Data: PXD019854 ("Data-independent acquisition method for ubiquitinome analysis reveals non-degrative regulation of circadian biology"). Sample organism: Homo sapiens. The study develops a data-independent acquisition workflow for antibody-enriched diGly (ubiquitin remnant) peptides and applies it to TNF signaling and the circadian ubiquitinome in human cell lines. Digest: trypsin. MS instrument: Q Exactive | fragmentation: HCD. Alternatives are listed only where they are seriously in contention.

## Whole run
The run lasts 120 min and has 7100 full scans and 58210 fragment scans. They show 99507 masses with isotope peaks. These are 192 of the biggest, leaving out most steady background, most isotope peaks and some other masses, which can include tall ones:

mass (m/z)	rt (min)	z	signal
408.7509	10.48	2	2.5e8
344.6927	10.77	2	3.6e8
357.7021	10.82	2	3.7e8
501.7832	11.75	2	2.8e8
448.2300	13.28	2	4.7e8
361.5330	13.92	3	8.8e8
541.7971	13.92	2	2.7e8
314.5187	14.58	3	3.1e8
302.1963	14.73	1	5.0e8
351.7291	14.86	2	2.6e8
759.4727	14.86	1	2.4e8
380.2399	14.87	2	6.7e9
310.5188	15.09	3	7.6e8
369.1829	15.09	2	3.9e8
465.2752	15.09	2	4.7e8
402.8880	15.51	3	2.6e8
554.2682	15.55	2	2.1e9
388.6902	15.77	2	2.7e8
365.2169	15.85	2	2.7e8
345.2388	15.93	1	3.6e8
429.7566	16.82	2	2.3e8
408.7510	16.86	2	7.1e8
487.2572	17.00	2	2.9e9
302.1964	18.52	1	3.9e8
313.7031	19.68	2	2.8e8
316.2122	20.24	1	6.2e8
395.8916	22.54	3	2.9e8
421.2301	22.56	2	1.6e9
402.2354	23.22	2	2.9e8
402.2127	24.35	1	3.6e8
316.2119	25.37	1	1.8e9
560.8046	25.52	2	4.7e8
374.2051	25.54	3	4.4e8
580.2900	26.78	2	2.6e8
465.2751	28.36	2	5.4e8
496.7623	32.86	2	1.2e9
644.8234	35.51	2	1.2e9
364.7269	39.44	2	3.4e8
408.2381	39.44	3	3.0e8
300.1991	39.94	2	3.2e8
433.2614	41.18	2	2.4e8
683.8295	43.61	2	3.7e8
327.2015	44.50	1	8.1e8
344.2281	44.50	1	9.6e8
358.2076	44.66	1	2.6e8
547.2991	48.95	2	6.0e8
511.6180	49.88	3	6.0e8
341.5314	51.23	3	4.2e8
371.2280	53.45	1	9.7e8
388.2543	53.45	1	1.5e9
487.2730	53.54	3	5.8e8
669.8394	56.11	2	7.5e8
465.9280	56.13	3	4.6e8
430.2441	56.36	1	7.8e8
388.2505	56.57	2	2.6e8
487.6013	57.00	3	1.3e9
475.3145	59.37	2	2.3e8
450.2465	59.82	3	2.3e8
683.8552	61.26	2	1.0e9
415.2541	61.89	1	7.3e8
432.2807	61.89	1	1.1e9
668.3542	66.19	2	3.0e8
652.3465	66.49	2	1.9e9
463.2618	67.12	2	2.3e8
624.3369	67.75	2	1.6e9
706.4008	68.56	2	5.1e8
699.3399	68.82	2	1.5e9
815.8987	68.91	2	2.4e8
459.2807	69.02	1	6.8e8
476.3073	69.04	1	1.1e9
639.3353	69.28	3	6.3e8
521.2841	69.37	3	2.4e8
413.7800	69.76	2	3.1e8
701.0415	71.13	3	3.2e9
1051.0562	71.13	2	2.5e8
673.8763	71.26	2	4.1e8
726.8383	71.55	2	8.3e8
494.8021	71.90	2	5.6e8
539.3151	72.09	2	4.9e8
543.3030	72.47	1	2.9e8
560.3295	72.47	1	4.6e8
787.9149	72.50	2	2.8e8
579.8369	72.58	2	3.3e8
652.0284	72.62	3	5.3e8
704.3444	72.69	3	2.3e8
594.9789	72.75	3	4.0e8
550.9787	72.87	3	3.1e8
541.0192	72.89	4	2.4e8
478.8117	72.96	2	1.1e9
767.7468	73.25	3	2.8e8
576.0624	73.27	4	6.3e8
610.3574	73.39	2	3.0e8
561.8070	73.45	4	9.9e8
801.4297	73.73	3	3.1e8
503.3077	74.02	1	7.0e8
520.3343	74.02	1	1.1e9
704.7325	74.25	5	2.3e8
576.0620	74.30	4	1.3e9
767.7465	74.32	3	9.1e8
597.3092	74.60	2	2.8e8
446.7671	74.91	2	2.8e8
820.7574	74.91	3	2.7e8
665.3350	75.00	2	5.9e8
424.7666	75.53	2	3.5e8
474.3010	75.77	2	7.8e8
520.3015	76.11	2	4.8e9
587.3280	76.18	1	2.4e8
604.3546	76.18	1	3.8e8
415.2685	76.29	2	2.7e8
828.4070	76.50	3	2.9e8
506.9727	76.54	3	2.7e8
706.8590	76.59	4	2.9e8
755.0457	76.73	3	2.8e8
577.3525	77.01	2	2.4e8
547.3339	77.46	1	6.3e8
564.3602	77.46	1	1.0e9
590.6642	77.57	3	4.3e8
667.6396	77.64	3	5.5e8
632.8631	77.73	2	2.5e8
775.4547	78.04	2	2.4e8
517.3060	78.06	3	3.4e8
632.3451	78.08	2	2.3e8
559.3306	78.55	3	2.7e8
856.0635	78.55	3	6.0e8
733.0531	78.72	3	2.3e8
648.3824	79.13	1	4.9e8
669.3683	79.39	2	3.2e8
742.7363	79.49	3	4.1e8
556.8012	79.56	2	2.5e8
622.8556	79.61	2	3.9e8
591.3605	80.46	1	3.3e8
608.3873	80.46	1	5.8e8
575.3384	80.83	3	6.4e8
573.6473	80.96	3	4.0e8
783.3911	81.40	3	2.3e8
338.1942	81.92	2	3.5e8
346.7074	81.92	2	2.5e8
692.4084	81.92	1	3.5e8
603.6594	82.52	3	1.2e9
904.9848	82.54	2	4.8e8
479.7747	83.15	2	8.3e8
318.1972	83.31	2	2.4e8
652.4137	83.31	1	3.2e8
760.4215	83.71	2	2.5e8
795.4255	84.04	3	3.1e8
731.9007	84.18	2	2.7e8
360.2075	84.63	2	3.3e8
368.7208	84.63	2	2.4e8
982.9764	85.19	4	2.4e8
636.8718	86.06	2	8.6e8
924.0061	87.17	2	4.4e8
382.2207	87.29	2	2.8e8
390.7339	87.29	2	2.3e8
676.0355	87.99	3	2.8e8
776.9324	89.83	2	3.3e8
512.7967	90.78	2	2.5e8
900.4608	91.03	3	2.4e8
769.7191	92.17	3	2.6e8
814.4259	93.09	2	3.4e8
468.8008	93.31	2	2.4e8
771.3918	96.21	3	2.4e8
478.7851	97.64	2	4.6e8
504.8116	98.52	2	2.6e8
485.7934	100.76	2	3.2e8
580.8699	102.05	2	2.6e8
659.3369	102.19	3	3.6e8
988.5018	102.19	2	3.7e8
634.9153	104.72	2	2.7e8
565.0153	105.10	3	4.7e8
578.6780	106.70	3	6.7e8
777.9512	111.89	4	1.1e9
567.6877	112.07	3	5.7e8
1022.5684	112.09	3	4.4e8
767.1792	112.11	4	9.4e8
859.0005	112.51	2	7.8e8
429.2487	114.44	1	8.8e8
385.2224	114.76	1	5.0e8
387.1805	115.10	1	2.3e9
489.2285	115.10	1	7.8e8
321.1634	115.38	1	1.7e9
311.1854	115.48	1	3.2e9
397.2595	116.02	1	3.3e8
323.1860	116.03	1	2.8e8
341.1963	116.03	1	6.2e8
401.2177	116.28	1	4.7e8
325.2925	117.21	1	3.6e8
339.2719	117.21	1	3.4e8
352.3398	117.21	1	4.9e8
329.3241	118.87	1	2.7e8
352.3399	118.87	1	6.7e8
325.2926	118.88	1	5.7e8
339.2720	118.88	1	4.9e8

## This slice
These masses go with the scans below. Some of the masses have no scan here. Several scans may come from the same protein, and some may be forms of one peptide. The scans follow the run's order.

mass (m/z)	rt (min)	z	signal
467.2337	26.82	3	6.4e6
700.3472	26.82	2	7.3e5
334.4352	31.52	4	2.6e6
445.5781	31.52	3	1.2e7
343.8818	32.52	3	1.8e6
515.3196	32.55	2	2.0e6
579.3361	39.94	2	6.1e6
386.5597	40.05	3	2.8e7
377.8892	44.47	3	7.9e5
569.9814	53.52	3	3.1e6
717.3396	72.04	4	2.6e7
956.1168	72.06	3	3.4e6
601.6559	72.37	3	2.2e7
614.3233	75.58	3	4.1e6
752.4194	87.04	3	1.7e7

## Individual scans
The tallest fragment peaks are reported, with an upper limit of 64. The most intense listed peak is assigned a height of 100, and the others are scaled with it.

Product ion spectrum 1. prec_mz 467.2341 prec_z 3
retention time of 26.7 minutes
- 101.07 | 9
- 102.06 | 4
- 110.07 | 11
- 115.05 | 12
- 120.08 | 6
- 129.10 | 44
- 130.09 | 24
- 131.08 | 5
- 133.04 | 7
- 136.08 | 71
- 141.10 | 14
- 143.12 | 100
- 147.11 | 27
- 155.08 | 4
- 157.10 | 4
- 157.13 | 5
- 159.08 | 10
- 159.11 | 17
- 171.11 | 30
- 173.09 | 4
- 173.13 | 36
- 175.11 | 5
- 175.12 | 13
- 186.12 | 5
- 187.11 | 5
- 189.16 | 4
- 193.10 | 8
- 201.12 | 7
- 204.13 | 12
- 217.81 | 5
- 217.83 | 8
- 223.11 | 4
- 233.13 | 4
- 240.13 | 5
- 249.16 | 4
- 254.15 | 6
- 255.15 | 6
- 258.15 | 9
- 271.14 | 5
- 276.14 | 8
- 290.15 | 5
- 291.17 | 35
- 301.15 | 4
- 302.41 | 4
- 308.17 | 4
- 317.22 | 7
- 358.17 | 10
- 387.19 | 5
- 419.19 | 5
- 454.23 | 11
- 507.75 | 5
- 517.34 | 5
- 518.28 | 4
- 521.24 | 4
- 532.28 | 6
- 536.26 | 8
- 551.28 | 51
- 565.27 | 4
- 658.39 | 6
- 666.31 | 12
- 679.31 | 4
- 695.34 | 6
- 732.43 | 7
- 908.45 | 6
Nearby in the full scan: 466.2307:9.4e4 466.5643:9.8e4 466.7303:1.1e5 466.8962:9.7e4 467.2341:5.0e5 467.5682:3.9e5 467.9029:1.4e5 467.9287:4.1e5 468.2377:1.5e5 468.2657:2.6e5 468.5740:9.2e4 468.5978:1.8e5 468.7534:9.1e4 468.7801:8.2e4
Peptide: AVTGYK[GG]DPYSGK - near certain, 99%
Source protein: Plectin (PLEC, Q15149)
Annotated peaks:
| m/z | ion |
|---|---|
| 129.10 | y1-H2O |
| 130.09 | y1-NH3 |
| 131.08 | int. TG-CO |
| 136.08 | immonium Y |
| 143.12 | a2 |
| 147.11 | y1 |
| 159.08 | int. TG |
| 171.11 | b2 |
| 173.13 | int. VT-CO |
| 186.12 | y2-H2O |
| 187.11 | y2-NH3 |
| 201.12 | int. VT |
| 204.13 | y2 |
| 240.13 | int. VTG-H2O |
| 254.15 | b3-H2O |
| 258.15 | int. VTG |
| 276.14 | y5^2 |
| 291.17 | y3 |
| 358.17 | int. K[GG]D |
| 454.23 | y4 |
| 521.24 | int. YK[GG]D |
| 536.26 | y8^2 |
| 551.28 | y5 |
| 666.31 | y6 |
| 908.45 | y7 |

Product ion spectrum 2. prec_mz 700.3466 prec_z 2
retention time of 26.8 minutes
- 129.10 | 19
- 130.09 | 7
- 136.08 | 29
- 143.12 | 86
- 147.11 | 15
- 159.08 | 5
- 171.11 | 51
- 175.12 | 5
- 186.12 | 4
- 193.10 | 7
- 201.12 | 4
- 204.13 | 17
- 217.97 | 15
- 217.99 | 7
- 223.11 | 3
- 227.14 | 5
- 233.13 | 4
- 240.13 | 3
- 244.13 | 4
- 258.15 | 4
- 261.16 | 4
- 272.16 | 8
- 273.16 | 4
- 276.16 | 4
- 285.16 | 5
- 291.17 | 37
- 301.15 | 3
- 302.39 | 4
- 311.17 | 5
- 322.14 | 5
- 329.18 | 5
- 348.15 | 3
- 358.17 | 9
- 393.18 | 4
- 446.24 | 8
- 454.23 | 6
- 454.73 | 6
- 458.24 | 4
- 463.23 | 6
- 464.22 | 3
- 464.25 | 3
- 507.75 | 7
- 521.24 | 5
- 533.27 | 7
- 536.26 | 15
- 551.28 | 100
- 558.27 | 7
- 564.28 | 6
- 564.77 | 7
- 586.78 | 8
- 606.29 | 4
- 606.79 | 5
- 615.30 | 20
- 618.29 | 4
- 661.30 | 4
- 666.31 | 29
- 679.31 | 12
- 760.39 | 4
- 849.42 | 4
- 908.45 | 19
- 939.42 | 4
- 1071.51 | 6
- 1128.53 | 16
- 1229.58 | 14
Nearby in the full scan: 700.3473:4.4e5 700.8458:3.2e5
Same neutral mass as scan 1, at another charge and at about the same time. The peaks in common include that scan's y1, y2, y3, y4, y5, y6, y7 and y8^2.
Peptide: AVTGYK[GG]DPYSGK - near certain, 99%
Source protein: Plectin (PLEC, Q15149)
Annotated peaks:
| m/z | ion |
|---|---|
| 129.10 | y1-H2O |
| 130.09 | y1-NH3 |
| 136.08 | immonium Y |
| 143.12 | a2 |
| 147.11 | y1 |
| 159.08 | int. TG |
| 171.11 | b2 |
| 186.12 | y2-H2O |
| 201.12 | int. VT |
| 204.13 | y2 |
| 240.13 | int. VTG-H2O |
| 258.15 | int. VTG |
| 272.16 | b3 |
| 273.16 | y3-H2O |
| 291.17 | y3 |
| 311.17 | b4-H2O |
| 322.14 | int. TGY |
| 329.18 | b4 |
| 348.15 | int. PYS |
| 358.17 | int. K[GG]D |
| 454.23 | y4 |
| 454.73 | y7^2 |
| 463.23 | int. GYK[GG] |
| 521.24 | int. YK[GG]D |
| 533.27 | y5-H2O |
| 536.26 | y8^2 |
| 551.28 | y5 |
| 564.28 | int. TGYK[GG] |
| 564.77 | y9^2 |
| 606.29 | y10-H2O^2 |
| 606.79 | y10-H2O^2 M+1 |
| 615.30 | y10^2 |
| 618.29 | b11-H2O^2 |
| 666.31 | y6 |
| 849.42 | b7 |
| 908.45 | y7 |
| 1071.51 | y8 |
| 1128.53 | y9 |
| 1229.58 | y10 |

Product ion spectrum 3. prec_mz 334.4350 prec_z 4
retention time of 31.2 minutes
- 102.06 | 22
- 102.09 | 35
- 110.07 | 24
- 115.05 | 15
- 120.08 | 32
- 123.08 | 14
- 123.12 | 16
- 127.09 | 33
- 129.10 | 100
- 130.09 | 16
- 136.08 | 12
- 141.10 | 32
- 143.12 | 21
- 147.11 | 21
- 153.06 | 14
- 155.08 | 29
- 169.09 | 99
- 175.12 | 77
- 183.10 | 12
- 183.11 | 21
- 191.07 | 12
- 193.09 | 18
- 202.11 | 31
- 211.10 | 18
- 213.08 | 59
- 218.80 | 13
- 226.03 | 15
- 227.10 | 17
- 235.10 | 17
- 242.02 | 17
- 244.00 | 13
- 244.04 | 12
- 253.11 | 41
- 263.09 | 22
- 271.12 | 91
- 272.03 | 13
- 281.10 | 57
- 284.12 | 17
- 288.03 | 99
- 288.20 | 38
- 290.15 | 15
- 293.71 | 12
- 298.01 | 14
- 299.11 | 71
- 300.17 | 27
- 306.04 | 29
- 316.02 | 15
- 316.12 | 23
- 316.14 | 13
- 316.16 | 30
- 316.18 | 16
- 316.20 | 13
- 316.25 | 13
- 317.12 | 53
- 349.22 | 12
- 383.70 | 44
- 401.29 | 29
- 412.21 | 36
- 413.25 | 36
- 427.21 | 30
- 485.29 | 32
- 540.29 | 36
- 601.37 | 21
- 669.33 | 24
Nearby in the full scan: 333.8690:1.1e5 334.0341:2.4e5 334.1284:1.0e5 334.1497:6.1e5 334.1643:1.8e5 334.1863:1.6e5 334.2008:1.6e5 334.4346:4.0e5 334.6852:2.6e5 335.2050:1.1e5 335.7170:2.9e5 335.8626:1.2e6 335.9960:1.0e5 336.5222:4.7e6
Peptide: K[GG]GLVGPELHDR - near certain, 99%
Source protein: Plectin (PLEC, Q15149)
Annotated peaks:
| m/z | ion |
|---|---|
| 102.06 | immonium E |
| 110.07 | immonium H |
| 175.12 | y1 |
| 290.15 | y2 |
| 300.17 | b2 |
| 383.70 | y6^2 |
| 412.21 | y7^2 |
| 413.25 | b3 |
| 427.21 | y3 |
| 540.29 | y4 |
| 669.33 | y5 |

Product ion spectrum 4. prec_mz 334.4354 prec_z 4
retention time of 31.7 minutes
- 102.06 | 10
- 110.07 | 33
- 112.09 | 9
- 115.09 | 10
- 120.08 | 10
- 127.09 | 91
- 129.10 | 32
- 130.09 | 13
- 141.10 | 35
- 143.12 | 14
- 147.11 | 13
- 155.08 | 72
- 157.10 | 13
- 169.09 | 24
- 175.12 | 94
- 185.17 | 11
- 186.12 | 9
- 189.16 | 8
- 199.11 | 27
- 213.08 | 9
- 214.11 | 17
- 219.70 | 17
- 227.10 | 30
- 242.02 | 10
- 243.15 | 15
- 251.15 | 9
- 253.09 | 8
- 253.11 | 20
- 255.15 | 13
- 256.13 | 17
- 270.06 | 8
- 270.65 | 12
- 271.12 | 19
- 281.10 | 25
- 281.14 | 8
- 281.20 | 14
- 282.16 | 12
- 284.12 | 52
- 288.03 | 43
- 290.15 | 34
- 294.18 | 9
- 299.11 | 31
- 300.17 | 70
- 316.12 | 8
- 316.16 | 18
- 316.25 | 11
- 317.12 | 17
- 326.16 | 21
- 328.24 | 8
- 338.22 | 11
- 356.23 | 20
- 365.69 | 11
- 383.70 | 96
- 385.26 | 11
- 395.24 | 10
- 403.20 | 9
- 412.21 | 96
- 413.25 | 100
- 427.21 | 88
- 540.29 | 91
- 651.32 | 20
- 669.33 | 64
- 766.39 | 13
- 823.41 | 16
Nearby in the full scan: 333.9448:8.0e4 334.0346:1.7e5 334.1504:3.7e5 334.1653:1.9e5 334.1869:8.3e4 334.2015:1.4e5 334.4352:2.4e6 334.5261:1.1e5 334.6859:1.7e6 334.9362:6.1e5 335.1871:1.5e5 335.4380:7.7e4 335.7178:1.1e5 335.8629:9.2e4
The same precursor as scan 3. The peaks in common include that scan's b3, y1, y2, y3, y4, y5, y6^2 and y7^2.
Peptide: K[GG]GLVGPELHDR - near certain, 99%
Source protein: Plectin (PLEC, Q15149)
Annotated peaks:
| m/z | ion |
|---|---|
| 102.06 | immonium E |
| 110.07 | immonium H |
| 112.09 | immonium R-NH3 |
| 127.09 | int. GP-CO |
| 129.10 | int. VG-CO |
| 155.08 | int. GP |
| 157.10 | int. VG |
| 175.12 | y1 |
| 199.11 | int. PE-CO |
| 214.11 | y3^2 |
| 227.10 | int. PE |
| 251.15 | int. LH |
| 253.09 | int. HD |
| 256.13 | y6^3 |
| 270.65 | y4^2 |
| 282.16 | b2-H2O |
| 284.12 | int. GPE |
| 290.15 | y2 |
| 300.17 | b2 |
| 326.16 | y5-H2O^2 |
| 383.70 | y6^2 |
| 385.26 | a3 |
| 395.24 | b3-H2O |
| 403.20 | y7-H2O^2 |
| 412.21 | y7^2 |
| 413.25 | b3 |
| 427.21 | y3 |
| 540.29 | y4 |
| 651.32 | y5-H2O |
| 669.33 | y5 |
| 766.39 | y6 |
| 823.41 | y7 |

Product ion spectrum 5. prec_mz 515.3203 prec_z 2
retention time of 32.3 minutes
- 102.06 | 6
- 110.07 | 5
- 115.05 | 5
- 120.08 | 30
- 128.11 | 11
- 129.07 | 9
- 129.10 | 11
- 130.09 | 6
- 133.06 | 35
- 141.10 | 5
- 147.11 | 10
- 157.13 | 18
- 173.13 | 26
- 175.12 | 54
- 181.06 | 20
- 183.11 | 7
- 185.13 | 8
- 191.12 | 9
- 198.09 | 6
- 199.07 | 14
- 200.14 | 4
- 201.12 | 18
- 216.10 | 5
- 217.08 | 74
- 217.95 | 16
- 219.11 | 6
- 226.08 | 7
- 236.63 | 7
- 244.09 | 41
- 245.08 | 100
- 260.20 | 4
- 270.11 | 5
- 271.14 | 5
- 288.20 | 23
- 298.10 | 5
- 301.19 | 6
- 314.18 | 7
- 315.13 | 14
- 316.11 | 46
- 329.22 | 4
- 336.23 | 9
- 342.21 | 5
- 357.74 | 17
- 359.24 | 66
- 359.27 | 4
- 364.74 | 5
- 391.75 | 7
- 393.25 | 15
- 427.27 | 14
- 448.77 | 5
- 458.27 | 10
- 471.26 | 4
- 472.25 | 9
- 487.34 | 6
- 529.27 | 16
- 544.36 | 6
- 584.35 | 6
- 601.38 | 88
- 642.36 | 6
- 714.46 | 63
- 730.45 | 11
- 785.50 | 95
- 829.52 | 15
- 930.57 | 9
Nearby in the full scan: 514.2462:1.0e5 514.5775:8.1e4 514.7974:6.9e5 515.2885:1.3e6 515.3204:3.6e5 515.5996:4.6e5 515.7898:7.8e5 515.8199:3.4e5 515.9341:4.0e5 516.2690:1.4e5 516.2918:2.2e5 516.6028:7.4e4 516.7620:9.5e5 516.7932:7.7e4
Peptide: VTVEK[GG]VIK - very likely, 90%
Source protein: Plectin (PLEC, Q15149)
Annotated peaks:
| m/z | ion |
|---|---|
| 102.06 | immonium E |
| 129.10 | y1-H2O |
| 130.09 | y1-NH3 |
| 147.11 | y1 |
| 173.13 | a2 |
| 183.11 | b2-H2O |
| 201.12 | b2 |
| 260.20 | y2 |
| 359.27 | y3 |
| 730.45 | y5 |
| 829.52 | y6 |
| 930.57 | y7 |

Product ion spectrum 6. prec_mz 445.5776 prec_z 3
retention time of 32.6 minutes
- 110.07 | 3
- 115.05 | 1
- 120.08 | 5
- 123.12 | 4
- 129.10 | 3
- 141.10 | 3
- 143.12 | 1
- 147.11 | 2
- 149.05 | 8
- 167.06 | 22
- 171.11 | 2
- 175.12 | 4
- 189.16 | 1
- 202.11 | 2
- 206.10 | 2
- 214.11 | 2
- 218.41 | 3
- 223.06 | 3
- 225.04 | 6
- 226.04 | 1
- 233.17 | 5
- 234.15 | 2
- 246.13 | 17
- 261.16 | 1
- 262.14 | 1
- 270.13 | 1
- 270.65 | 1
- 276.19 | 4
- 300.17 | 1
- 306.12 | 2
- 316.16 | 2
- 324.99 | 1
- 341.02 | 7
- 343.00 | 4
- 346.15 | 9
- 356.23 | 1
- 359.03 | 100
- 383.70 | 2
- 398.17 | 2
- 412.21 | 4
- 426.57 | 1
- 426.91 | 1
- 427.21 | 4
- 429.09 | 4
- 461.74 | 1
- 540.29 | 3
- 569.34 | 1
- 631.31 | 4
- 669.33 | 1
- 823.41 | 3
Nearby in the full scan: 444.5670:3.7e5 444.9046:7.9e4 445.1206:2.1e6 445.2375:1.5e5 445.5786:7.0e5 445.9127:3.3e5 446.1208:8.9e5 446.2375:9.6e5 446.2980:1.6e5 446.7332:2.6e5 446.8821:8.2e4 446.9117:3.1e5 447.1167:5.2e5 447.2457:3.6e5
The same neutral mass as scan 3, at another charge. Shared peaks include that scan's b2, y1, y3, y4, y5, y6^2 and y7^2.
Peptide: K[GG]GLVGPELHDR - very likely, 90%
Source protein: Plectin (PLEC, Q15149)
Annotated peaks:
| m/z | ion |
|---|---|
| 110.07 | immonium H |
| 175.12 | y1 |
| 214.11 | y3^2 |
| 270.65 | y4^2 |
| 300.17 | b2 |
| 383.70 | y6^2 |
| 412.21 | y7^2 |
| 427.21 | y3 |
| 461.74 | y8^2 |
| 540.29 | y4 |
| 569.34 | b5 |
| 669.33 | y5 |
| 823.41 | y7 |

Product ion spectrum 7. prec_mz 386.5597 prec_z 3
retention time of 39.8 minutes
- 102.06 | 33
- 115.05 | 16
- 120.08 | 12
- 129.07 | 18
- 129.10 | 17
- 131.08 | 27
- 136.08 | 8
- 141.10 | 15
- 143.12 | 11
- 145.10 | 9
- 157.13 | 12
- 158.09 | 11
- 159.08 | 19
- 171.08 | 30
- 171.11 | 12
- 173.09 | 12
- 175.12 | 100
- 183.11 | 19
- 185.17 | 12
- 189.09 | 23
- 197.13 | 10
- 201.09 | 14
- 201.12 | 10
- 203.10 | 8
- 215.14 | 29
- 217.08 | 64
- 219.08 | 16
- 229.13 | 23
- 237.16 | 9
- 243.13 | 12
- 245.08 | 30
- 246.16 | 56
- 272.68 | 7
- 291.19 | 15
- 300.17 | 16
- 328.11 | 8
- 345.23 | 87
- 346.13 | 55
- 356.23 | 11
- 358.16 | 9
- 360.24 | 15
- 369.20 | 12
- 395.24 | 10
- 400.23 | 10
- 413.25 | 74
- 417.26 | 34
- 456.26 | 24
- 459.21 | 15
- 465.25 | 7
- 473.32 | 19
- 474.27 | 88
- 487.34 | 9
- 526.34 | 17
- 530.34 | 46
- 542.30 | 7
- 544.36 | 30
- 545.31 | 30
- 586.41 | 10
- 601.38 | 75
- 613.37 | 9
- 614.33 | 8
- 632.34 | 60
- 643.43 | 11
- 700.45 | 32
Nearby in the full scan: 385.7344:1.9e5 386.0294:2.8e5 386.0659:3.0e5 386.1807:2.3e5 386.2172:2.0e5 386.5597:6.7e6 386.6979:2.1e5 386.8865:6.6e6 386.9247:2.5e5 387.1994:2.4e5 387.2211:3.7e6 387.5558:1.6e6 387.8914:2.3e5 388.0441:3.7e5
Peptide: K[GG]GLLSAEVAR - near certain, 99%
Source protein: Plectin (PLEC, Q15149)
Annotated peaks:
| m/z | ion |
|---|---|
| 102.06 | immonium E |
| 158.09 | y1-NH3 |
| 175.12 | y1 |
| 229.13 | y2-NH3 |
| 246.16 | y2 |
| 300.17 | b2 |
| 345.23 | y3 |
| 395.24 | b3-H2O |
| 413.25 | b3 |
| 456.26 | y4-H2O |
| 474.27 | y4 |
| 526.34 | b4 |
| 545.31 | y5 |
| 613.37 | b5 |
| 614.33 | y6-H2O |
| 632.34 | y6 |

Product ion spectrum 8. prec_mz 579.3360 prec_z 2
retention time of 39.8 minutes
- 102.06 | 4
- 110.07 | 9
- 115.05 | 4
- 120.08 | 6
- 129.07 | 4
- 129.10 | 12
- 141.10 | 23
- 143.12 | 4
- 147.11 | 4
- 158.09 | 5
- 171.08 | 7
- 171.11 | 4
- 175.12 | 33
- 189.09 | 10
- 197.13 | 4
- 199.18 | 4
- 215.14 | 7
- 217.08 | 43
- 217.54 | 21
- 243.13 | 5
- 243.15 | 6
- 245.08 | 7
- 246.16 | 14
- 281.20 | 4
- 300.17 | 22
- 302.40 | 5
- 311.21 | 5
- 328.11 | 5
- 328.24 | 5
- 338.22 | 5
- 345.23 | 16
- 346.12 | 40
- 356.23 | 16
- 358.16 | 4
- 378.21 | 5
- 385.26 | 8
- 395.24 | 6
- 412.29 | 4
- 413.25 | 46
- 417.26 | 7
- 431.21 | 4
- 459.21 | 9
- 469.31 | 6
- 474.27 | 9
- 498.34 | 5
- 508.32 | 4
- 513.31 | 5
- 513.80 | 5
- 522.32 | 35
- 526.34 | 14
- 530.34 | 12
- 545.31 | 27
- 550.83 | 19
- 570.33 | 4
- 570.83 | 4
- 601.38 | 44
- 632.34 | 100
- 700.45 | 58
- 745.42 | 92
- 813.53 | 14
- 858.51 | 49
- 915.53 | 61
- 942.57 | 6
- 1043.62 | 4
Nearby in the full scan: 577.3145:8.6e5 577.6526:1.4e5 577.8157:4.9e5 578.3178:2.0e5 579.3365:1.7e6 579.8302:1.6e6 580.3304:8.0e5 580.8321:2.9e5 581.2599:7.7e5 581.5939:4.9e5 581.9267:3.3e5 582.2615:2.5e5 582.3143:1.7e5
Same neutral mass as scan 7, in a different charge state and at about the same time. The peaks in common include scan 7's b3, b4, y1, y2, y3, y4, y5 and y6.
Peptide: K[GG]GLLSAEVAR - near certain, 99%
Source protein: Plectin (PLEC, Q15149)
Annotated peaks:
| m/z | ion |
|---|---|
| 102.06 | immonium E |
| 143.12 | int. GL-CO |
| 158.09 | y1-NH3 |
| 171.11 | int. GL |
| 175.12 | y1 |
| 246.16 | y2 |
| 300.17 | b2 |
| 345.23 | y3 |
| 385.26 | a3 |
| 395.24 | b3-H2O |
| 413.25 | b3 |
| 474.27 | y4 |
| 498.34 | a4 |
| 508.32 | b4-H2O |
| 526.34 | b4 |
| 545.31 | y5 |
| 570.33 | parent-H2O^2 |
| 570.83 | parent-NH3^2 |
| 632.34 | y6 |
| 745.42 | y7 |
| 858.51 | y8 |
| 915.53 | y9 |

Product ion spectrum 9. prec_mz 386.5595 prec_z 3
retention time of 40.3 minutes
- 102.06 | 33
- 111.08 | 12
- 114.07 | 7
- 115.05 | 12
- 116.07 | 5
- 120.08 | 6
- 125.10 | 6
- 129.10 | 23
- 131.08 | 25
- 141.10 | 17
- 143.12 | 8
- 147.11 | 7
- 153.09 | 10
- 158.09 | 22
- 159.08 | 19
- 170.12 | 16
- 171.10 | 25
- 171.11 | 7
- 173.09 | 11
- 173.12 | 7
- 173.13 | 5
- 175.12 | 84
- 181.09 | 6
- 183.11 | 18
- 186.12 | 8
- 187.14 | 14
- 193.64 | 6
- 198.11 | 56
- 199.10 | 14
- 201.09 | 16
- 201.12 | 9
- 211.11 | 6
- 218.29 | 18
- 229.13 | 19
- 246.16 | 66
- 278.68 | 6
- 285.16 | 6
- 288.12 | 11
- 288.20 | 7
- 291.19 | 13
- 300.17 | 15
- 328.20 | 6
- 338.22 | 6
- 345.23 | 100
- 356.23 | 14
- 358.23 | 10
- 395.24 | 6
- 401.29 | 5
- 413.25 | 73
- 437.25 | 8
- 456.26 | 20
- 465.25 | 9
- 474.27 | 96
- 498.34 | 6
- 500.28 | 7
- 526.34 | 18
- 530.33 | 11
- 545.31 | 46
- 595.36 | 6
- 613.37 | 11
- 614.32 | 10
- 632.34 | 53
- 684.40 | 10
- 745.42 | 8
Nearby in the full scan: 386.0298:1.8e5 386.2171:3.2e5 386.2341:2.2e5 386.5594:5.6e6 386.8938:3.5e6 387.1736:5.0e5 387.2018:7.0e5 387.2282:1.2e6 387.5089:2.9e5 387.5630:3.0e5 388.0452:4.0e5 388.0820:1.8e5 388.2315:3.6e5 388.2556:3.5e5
Same precursor as scan 7. Recurring here: scan 7's b4, b5, y1, y2, y3, y4, y5 and y6.
Peptide: K[GG]GLLSAEVAR - near certain, 99%
Source protein: Plectin (PLEC, Q15149)
Annotated peaks:
| m/z | ion |
|---|---|
| 102.06 | immonium E |
| 131.08 | int. SA-CO |
| 143.12 | int. GL-CO |
| 158.09 | y1-NH3 |
| 159.08 | int. SA |
| 171.11 | int. GL |
| 173.09 | int. AE-CO |
| 173.12 | y3^2 |
| 173.13 | int. LS-CO |
| 175.12 | y1 |
| 183.11 | int. LS-H2O |
| 201.09 | int. AE |
| 201.12 | int. LS |
| 229.13 | y2-NH3 |
| 246.16 | y2 |
| 288.12 | int. SAE |
| 300.17 | b2 |
| 328.20 | y3-NH3 |
| 345.23 | y3 |
| 395.24 | b3-H2O |
| 413.25 | b3 |
| 456.26 | y4-H2O |
| 474.27 | y4 |
| 498.34 | a4 |
| 526.34 | b4 |
| 545.31 | y5 |
| 595.36 | b5-H2O |
| 613.37 | b5 |
| 614.32 | y6-H2O |
| 632.34 | y6 |
| 684.40 | b6 |
| 745.42 | y7 |

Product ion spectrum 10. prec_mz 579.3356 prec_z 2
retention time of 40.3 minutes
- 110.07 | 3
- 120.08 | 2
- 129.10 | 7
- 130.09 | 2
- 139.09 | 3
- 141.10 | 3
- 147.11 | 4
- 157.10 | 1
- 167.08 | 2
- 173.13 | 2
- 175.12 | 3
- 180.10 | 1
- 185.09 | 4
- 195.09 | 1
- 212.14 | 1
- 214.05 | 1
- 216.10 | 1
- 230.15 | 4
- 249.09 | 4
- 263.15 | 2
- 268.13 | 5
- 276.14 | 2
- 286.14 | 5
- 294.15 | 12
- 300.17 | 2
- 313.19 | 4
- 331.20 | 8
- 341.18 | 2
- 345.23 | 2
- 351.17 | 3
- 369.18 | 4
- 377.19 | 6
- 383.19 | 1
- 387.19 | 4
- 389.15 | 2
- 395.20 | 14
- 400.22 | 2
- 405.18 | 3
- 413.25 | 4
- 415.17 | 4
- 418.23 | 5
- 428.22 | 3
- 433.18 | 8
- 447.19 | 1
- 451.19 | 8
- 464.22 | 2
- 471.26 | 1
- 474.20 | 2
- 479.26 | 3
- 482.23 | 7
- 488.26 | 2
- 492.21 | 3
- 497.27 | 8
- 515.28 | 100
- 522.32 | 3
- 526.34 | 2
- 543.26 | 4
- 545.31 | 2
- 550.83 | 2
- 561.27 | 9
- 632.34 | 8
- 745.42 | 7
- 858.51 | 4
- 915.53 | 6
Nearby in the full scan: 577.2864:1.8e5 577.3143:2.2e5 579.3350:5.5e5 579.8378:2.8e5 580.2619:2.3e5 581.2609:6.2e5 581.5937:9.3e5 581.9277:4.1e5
The same neutral mass as scan 9, at another charge and at about the same time. The peaks in common include that scan's b2, b3, b4, y1, y3, y5, y6 and y7.
Peptide: K[GG]GLLSAEVAR - very likely, 90%
Source protein: Plectin (PLEC, Q15149)
Annotated peaks:
| m/z | ion |
|---|---|
| 175.12 | y1 |
| 300.17 | b2 |
| 345.23 | y3 |
| 413.25 | b3 |
| 526.34 | b4 |
| 545.31 | y5 |
| 632.34 | y6 |
| 745.42 | y7 |
| 858.51 | y8 |
| 915.53 | y9 |

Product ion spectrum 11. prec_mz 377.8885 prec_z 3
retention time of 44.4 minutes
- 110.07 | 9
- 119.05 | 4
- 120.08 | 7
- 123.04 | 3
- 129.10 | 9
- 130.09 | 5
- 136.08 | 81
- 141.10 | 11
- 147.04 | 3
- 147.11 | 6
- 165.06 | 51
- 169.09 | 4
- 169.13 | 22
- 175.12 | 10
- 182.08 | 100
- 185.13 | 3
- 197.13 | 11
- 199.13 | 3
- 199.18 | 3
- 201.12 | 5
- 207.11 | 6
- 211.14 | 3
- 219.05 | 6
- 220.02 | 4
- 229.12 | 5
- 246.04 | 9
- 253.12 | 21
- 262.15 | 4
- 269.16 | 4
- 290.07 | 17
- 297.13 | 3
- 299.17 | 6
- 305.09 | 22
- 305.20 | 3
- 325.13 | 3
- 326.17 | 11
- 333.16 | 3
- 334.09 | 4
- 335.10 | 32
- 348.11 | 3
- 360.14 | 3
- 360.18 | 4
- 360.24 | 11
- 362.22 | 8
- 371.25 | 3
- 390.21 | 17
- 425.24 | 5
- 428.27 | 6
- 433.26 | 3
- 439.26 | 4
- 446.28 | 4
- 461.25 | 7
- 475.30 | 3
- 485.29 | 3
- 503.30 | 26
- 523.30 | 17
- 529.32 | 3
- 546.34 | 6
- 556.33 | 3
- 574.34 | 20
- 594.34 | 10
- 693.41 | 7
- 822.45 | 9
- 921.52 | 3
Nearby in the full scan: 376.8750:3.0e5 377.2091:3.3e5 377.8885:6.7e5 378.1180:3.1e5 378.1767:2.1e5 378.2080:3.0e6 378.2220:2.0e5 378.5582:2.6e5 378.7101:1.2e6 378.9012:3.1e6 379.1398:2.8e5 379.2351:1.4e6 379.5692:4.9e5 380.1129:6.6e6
Peptide: LPVEVAYK[Carbamidomethyl]R - likely, 75%; or none of these - long shot, 25%
Source protein: Plectin (PLEC, Q15149), if the peptide is right
Annotated peaks:
| m/z | ion |
|---|---|
| 136.08 | immonium Y |
| 175.12 | y1 |
| 211.14 | b2 |
| 262.15 | y3^2 |
| 326.17 | int. PVE |
| 360.24 | y2 |
| 425.24 | int. PVEV |
| 439.26 | b4 |
| 523.30 | y3 |
| 594.34 | y4 |
| 693.41 | y5 |
| 822.45 | y6 |
| 921.52 | y7 |

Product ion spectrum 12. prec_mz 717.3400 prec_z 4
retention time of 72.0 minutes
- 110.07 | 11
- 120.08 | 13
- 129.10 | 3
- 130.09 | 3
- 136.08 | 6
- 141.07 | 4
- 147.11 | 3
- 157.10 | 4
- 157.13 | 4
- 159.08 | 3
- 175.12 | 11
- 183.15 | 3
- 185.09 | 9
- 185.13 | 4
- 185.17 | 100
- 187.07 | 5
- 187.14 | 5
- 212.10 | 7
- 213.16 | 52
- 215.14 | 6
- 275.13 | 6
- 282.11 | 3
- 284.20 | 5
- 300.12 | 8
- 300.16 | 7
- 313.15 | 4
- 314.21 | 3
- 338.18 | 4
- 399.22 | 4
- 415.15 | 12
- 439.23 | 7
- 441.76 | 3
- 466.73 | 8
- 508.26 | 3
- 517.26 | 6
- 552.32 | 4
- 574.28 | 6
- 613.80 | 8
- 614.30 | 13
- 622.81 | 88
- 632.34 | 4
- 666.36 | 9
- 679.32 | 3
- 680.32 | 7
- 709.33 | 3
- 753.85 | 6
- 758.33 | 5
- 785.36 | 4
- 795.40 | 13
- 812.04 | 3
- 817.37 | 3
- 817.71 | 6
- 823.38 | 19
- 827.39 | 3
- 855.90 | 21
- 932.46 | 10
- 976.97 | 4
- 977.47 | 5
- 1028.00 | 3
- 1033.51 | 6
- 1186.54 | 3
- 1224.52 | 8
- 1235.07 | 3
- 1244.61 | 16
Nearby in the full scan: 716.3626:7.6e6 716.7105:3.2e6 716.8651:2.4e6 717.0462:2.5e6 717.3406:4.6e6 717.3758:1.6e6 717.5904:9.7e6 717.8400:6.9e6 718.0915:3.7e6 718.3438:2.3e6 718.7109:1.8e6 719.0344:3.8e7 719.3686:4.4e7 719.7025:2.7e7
Peptide: VLADPSDDTK[GG]GFFDPNTHENLTYR - near certain, 99%
Source protein: Plectin (PLEC, Q15149)
Annotated peaks:
| m/z | ion |
|---|---|
| 110.07 | immonium H |
| 120.08 | immonium F |
| 136.08 | immonium Y |
| 157.10 | int. PS-CO |
| 157.13 | int. LA-CO |
| 159.08 | int. AD-CO |
| 175.12 | y1 |
| 185.09 | int. PS |
| 185.13 | int. LA |
| 185.17 | a2 |
| 187.07 | int. AD |
| 187.14 | int. LT-CO |
| 212.10 | int. PN |
| 213.16 | b2 |
| 215.14 | int. LT |
| 282.11 | int. DPS-H2O |
| 284.20 | b3 |
| 300.12 | int. DPS |
| 300.16 | int. LAD |
| 313.15 | int. PNT |
| 338.18 | y2 |
| 399.22 | b4 |
| 415.15 | int. DPSD |
| 439.23 | y3 |
| 466.73 | y7^2 |
| 508.26 | y8-H2O^2 |
| 517.26 | y8^2 |
| 552.32 | y4 |
| 574.28 | y9^2 |
| 613.80 | y10-H2O^2 |
| 614.30 | y10-NH3^2 |
| 622.81 | y10^2 |
| 666.36 | y5 |
| 680.32 | y11^2 |
| 753.85 | y12^2 |
| 758.33 | int. PSDDTK[GG] |
| 795.40 | y6 |
| 823.38 | y20^3 |
| 827.39 | y13^2 |
| 855.90 | y14^2 |
| 932.46 | y7 |
| 976.97 | y15^2 |
| 977.47 | y15^2 M+1 |
| 1033.51 | y8 |
| 1244.61 | y10 |

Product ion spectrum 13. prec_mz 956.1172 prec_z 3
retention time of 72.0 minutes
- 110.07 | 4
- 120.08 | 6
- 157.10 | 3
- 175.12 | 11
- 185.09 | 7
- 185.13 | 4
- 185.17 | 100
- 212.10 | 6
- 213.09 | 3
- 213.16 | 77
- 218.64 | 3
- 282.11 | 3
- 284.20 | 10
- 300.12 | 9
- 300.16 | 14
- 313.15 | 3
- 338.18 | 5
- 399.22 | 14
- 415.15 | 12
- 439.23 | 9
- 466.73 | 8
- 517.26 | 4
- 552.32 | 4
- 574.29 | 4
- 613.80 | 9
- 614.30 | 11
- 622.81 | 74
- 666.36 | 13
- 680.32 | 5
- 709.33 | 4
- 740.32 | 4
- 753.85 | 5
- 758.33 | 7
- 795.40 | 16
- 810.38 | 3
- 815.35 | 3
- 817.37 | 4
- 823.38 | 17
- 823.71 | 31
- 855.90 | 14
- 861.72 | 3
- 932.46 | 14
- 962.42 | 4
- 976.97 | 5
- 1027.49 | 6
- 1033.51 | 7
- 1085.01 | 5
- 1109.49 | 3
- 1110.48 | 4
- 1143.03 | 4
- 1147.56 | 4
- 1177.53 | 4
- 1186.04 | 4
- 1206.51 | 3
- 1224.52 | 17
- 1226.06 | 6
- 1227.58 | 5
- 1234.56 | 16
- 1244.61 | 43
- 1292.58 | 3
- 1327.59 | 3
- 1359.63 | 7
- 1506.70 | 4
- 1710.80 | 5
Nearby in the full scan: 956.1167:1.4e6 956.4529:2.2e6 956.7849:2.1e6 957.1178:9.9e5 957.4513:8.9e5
Same neutral mass as scan 12, in a different charge state and at about the same time. Shared peaks include scan 12's y8, y8^2, y10, y10^2, y11^2, y12^2, y14^2 and y15^2.
Peptide: VLADPSDDTK[GG]GFFDPNTHENLTYR - near certain, 99%
Source protein: Plectin (PLEC, Q15149)
Annotated peaks:
| m/z | ion |
|---|---|
| 110.07 | immonium H |
| 120.08 | immonium F |
| 157.10 | int. PS-CO |
| 175.12 | y1 |
| 185.09 | int. PS |
| 185.13 | int. LA |
| 185.17 | a2 |
| 212.10 | int. PN |
| 213.09 | int. DP |
| 213.16 | b2 |
| 282.11 | int. DPS-H2O |
| 284.20 | b3 |
| 300.12 | int. DPS |
| 300.16 | int. LAD |
| 313.15 | int. PNT |
| 338.18 | y2 |
| 399.22 | b4 |
| 415.15 | int. DPSD |
| 439.23 | y3 |
| 466.73 | y7^2 |
| 517.26 | y8^2 |
| 552.32 | y4 |
| 613.80 | y10-H2O^2 |
| 614.30 | y10-NH3^2 |
| 622.81 | y10^2 |
| 666.36 | y5 |
| 680.32 | y11^2 |
| 753.85 | y12^2 |
| 758.33 | int. PSDDTK[GG] |
| 795.40 | y6 |
| 855.90 | y14^2 |
| 861.72 | y21^3 |
| 932.46 | y7 |
| 976.97 | y15^2 |
| 1027.49 | y16^2 |
| 1033.51 | y8 |
| 1085.01 | y17^2 |
| 1147.56 | y9 |
| 1186.04 | y19^2 |
| 1226.06 | y20-NH3^2 |
| 1227.58 | y10-NH3 |
| 1234.56 | y20^2 |
| 1244.61 | y10 |
| 1327.59 | y22^2 |
| 1359.63 | y11 |
| 1506.70 | y12 |
| 1710.80 | y14 |

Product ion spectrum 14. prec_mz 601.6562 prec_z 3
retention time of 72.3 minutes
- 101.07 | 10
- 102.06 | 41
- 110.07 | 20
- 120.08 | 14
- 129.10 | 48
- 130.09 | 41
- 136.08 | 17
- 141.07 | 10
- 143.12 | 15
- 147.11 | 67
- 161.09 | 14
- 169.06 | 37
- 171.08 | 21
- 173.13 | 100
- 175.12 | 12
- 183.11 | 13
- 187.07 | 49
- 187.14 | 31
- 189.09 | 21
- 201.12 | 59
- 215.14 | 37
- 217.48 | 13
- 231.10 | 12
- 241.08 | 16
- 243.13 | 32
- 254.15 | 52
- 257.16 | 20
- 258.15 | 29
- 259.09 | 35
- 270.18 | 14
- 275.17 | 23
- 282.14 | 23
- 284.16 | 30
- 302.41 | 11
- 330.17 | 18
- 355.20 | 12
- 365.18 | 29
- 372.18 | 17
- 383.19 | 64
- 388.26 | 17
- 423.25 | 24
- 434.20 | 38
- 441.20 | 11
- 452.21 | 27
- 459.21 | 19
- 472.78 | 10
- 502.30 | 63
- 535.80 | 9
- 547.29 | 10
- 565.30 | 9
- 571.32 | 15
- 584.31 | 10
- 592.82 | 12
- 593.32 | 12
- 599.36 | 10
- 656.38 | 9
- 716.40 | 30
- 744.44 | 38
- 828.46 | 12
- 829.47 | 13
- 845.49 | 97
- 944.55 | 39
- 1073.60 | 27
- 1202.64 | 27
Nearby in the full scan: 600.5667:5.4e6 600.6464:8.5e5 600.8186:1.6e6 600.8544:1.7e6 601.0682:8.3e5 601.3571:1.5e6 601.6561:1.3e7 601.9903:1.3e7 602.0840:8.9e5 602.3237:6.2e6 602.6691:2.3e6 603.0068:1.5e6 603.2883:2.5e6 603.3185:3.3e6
Peptide: EGLTSIEEVTK[GG]NLQK - near certain, 99%
Source protein: Plectin (PLEC, Q15149)
Annotated peaks:
| m/z | ion |
|---|---|
| 101.07 | immonium Q |
| 102.06 | a1 |
| 129.10 | y1-H2O |
| 130.09 | y1-NH3 |
| 147.11 | y1 |
| 161.09 | int. TS-CO |
| 169.06 | b2-H2O |
| 171.08 | int. TS-H2O |
| 173.13 | int. SI-CO |
| 183.11 | int. SI-H2O |
| 187.07 | b2 |
| 187.14 | int. LT-CO |
| 189.09 | int. TS |
| 201.12 | int. SI |
| 215.14 | int. LT |
| 231.10 | int. EE-CO |
| 241.08 | int. EE-H2O |
| 243.13 | int. IE |
| 257.16 | y2-H2O |
| 258.15 | y2-NH3 |
| 259.09 | int. EE |
| 275.17 | y2 |
| 282.14 | b3-H2O |
| 330.17 | int. SIE |
| 372.18 | int. IEE |
| 383.19 | b4-H2O |
| 388.26 | y3 |
| 423.25 | y6^2 |
| 459.21 | int. SIEE |
| 472.78 | y7^2 |
| 502.30 | y4 |
| 571.32 | int. TK[GG]NL |
| 592.82 | y9-H2O^2 |
| 593.32 | y9-H2O^2 M+1 |
| 744.44 | y5 |
| 828.46 | y6-NH3 |
| 845.49 | y6 |
| 944.55 | y7 |
| 1073.60 | y8 |
| 1202.64 | y9 |

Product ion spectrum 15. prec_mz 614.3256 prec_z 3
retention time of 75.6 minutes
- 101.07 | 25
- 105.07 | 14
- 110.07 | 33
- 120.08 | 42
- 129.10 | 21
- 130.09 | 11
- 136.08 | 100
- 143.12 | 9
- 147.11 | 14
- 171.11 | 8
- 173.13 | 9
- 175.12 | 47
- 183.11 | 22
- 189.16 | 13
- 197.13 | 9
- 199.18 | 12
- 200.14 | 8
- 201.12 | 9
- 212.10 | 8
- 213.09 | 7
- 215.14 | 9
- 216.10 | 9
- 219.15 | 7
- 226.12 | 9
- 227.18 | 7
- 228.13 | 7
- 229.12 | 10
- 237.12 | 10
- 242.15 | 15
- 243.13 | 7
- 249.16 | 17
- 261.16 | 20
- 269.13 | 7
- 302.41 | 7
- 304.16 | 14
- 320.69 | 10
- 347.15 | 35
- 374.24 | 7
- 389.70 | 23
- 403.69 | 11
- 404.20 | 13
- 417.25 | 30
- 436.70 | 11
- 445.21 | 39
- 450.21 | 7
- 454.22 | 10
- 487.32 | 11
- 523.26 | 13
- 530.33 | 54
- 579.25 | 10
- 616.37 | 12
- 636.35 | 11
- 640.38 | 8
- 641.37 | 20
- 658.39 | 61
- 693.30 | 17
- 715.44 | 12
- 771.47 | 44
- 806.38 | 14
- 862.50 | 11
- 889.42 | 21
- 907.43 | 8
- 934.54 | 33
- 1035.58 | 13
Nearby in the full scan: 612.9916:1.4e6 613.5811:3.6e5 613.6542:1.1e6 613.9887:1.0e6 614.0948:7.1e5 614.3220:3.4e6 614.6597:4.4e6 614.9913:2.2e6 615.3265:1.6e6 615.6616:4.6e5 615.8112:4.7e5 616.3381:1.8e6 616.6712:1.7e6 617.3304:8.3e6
Peptide: PNTHENLTYLQLLER - near certain, 99%
Source protein: Plectin (PLEC, Q15149) (or a close relative)
Annotated peaks:
| m/z | ion |
|---|---|
| 101.07 | immonium Q |
| 110.07 | immonium H |
| 136.08 | immonium Y |
| 175.12 | y1 |
| 197.13 | int. LT-H2O |
| 199.18 | int. LL-CO |
| 200.14 | int. NL-CO |
| 212.10 | b2 |
| 215.14 | int. LT |
| 216.10 | int. NT |
| 227.18 | int. LL |
| 228.13 | int. NL |
| 242.15 | int. LQ |
| 243.13 | int. LE |
| 304.16 | y2 |
| 320.69 | y5-H2O^2 |
| 347.15 | b6^2 |
| 403.69 | b7^2 |
| 417.25 | y3 |
| 445.21 | b8-H2O^2 |
| 450.21 | b4 |
| 454.22 | b8^2 |
| 530.33 | y4 |
| 579.25 | b5 |
| 640.38 | y5-H2O |
| 641.37 | y5-NH3 |
| 658.39 | y5 |
| 693.30 | b6 |
| 771.47 | y6 |
| 806.38 | b7 |
| 889.42 | b8-H2O |
| 907.43 | b8 |
| 934.54 | y7 |
| 1035.58 | y8 |

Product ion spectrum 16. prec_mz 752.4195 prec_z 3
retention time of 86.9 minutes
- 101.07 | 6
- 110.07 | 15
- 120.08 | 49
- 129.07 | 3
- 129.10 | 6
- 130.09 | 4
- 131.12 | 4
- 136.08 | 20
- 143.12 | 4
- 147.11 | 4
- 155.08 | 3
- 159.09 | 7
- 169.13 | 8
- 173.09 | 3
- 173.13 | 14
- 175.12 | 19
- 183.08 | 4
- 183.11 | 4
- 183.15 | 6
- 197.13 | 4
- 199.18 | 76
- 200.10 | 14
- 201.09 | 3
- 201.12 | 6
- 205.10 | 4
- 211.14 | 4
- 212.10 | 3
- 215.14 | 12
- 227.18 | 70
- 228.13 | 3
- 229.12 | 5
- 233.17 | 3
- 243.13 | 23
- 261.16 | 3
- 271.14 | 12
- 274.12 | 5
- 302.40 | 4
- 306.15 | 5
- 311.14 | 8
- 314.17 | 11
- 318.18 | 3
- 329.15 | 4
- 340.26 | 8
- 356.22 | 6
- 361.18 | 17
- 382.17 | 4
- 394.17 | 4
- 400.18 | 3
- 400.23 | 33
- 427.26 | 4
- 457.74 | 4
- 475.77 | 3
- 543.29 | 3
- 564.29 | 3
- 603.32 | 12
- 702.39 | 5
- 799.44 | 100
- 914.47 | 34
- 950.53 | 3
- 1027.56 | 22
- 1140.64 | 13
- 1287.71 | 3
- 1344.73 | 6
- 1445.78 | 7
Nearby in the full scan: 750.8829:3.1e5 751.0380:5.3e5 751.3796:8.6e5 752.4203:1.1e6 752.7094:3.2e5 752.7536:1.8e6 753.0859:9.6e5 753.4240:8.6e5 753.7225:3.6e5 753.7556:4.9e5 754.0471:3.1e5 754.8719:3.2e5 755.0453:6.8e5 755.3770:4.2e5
Peptide: LLLEAQAATGFLLDPVK[GG]GER - near certain, 99%
Source protein: Plectin (PLEC, Q15149)
Annotated peaks:
| m/z | ion |
|---|---|
| 101.07 | immonium Q |
| 120.08 | immonium F |
| 155.08 | int. AT-H2O |
| 169.13 | int. PV-CO |
| 173.09 | int. AT |
| 175.12 | y1 |
| 183.08 | int. EA-H2O |
| 197.13 | int. PV |
| 199.18 | a2 |
| 200.10 | int. AQ |
| 201.09 | int. EA |
| 201.12 | int. LD-CO |
| 205.10 | int. GF |
| 215.14 | int. LE-CO |
| 227.18 | b2 |
| 229.12 | int. LD |
| 233.17 | int. FL-CO |
| 243.13 | int. LE |
| 261.16 | int. FL |
| 271.14 | int. AQA |
| 306.15 | int. TGF |
| 311.14 | int. EAQ-H2O |
| 314.17 | int. LEA |
| 318.18 | int. GFL |
| 329.15 | int. EAQ |
| 340.26 | b3 |
| 356.22 | int. LLE |
| 361.18 | y3 |
| 400.18 | int. EAQA |
| 400.23 | y6^2 |
| 427.26 | int. LLEA |
| 457.74 | y7^2 |
| 603.32 | y4 |
| 702.39 | y5 |
| 799.44 | y6 |
| 914.47 | y7 |
| 950.53 | b10-H2O |
| 1027.56 | y8 |
| 1140.64 | y9 |
| 1287.71 | y10 |
| 1344.73 | y11 |
| 1445.78 | y12 |

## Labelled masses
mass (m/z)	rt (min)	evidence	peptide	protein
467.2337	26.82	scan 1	AVTGYK[GG]DPYSGK	PLEC
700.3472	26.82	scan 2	AVTGYK[GG]DPYSGK	PLEC
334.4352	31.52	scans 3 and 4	K[GG]GLVGPELHDR	PLEC
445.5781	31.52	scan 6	K[GG]GLVGPELHDR	PLEC
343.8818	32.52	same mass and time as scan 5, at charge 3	VTVEK[GG]VIK	PLEC
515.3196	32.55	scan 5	VTVEK[GG]VIK	PLEC
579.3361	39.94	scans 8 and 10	K[GG]GLLSAEVAR	PLEC
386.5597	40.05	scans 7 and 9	K[GG]GLLSAEVAR	PLEC
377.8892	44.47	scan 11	LPVEVAYK[Carbamidomethyl]R (uncertain)	PLEC, if the peptide is right
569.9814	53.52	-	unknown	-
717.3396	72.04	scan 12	VLADPSDDTK[GG]GFFDPNTHENLTYR	PLEC
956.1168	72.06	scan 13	VLADPSDDTK[GG]GFFDPNTHENLTYR	PLEC
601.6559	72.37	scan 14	EGLTSIEEVTK[GG]NLQK	PLEC
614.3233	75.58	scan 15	PNTHENLTYLQLLER	PLEC (or a close relative)
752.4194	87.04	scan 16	LLLEAQAATGFLLDPVK[GG]GER	PLEC

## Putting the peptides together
- Scans 1, 2, 3, 4, 5, 6, 7, 8, 9, 10, 12, 13, 14, 15 and 16: 8 peptides of Plectin (PLEC, Q15149). These scans cover residues 2993-3007, 3416-3423, 3638-3661, 3849-3878, 3887-3897, 4050-4064 and 4147-4158 of its 4684 residues. 1 of the peptides could also come from a close relative. Scan 11 may belong here too.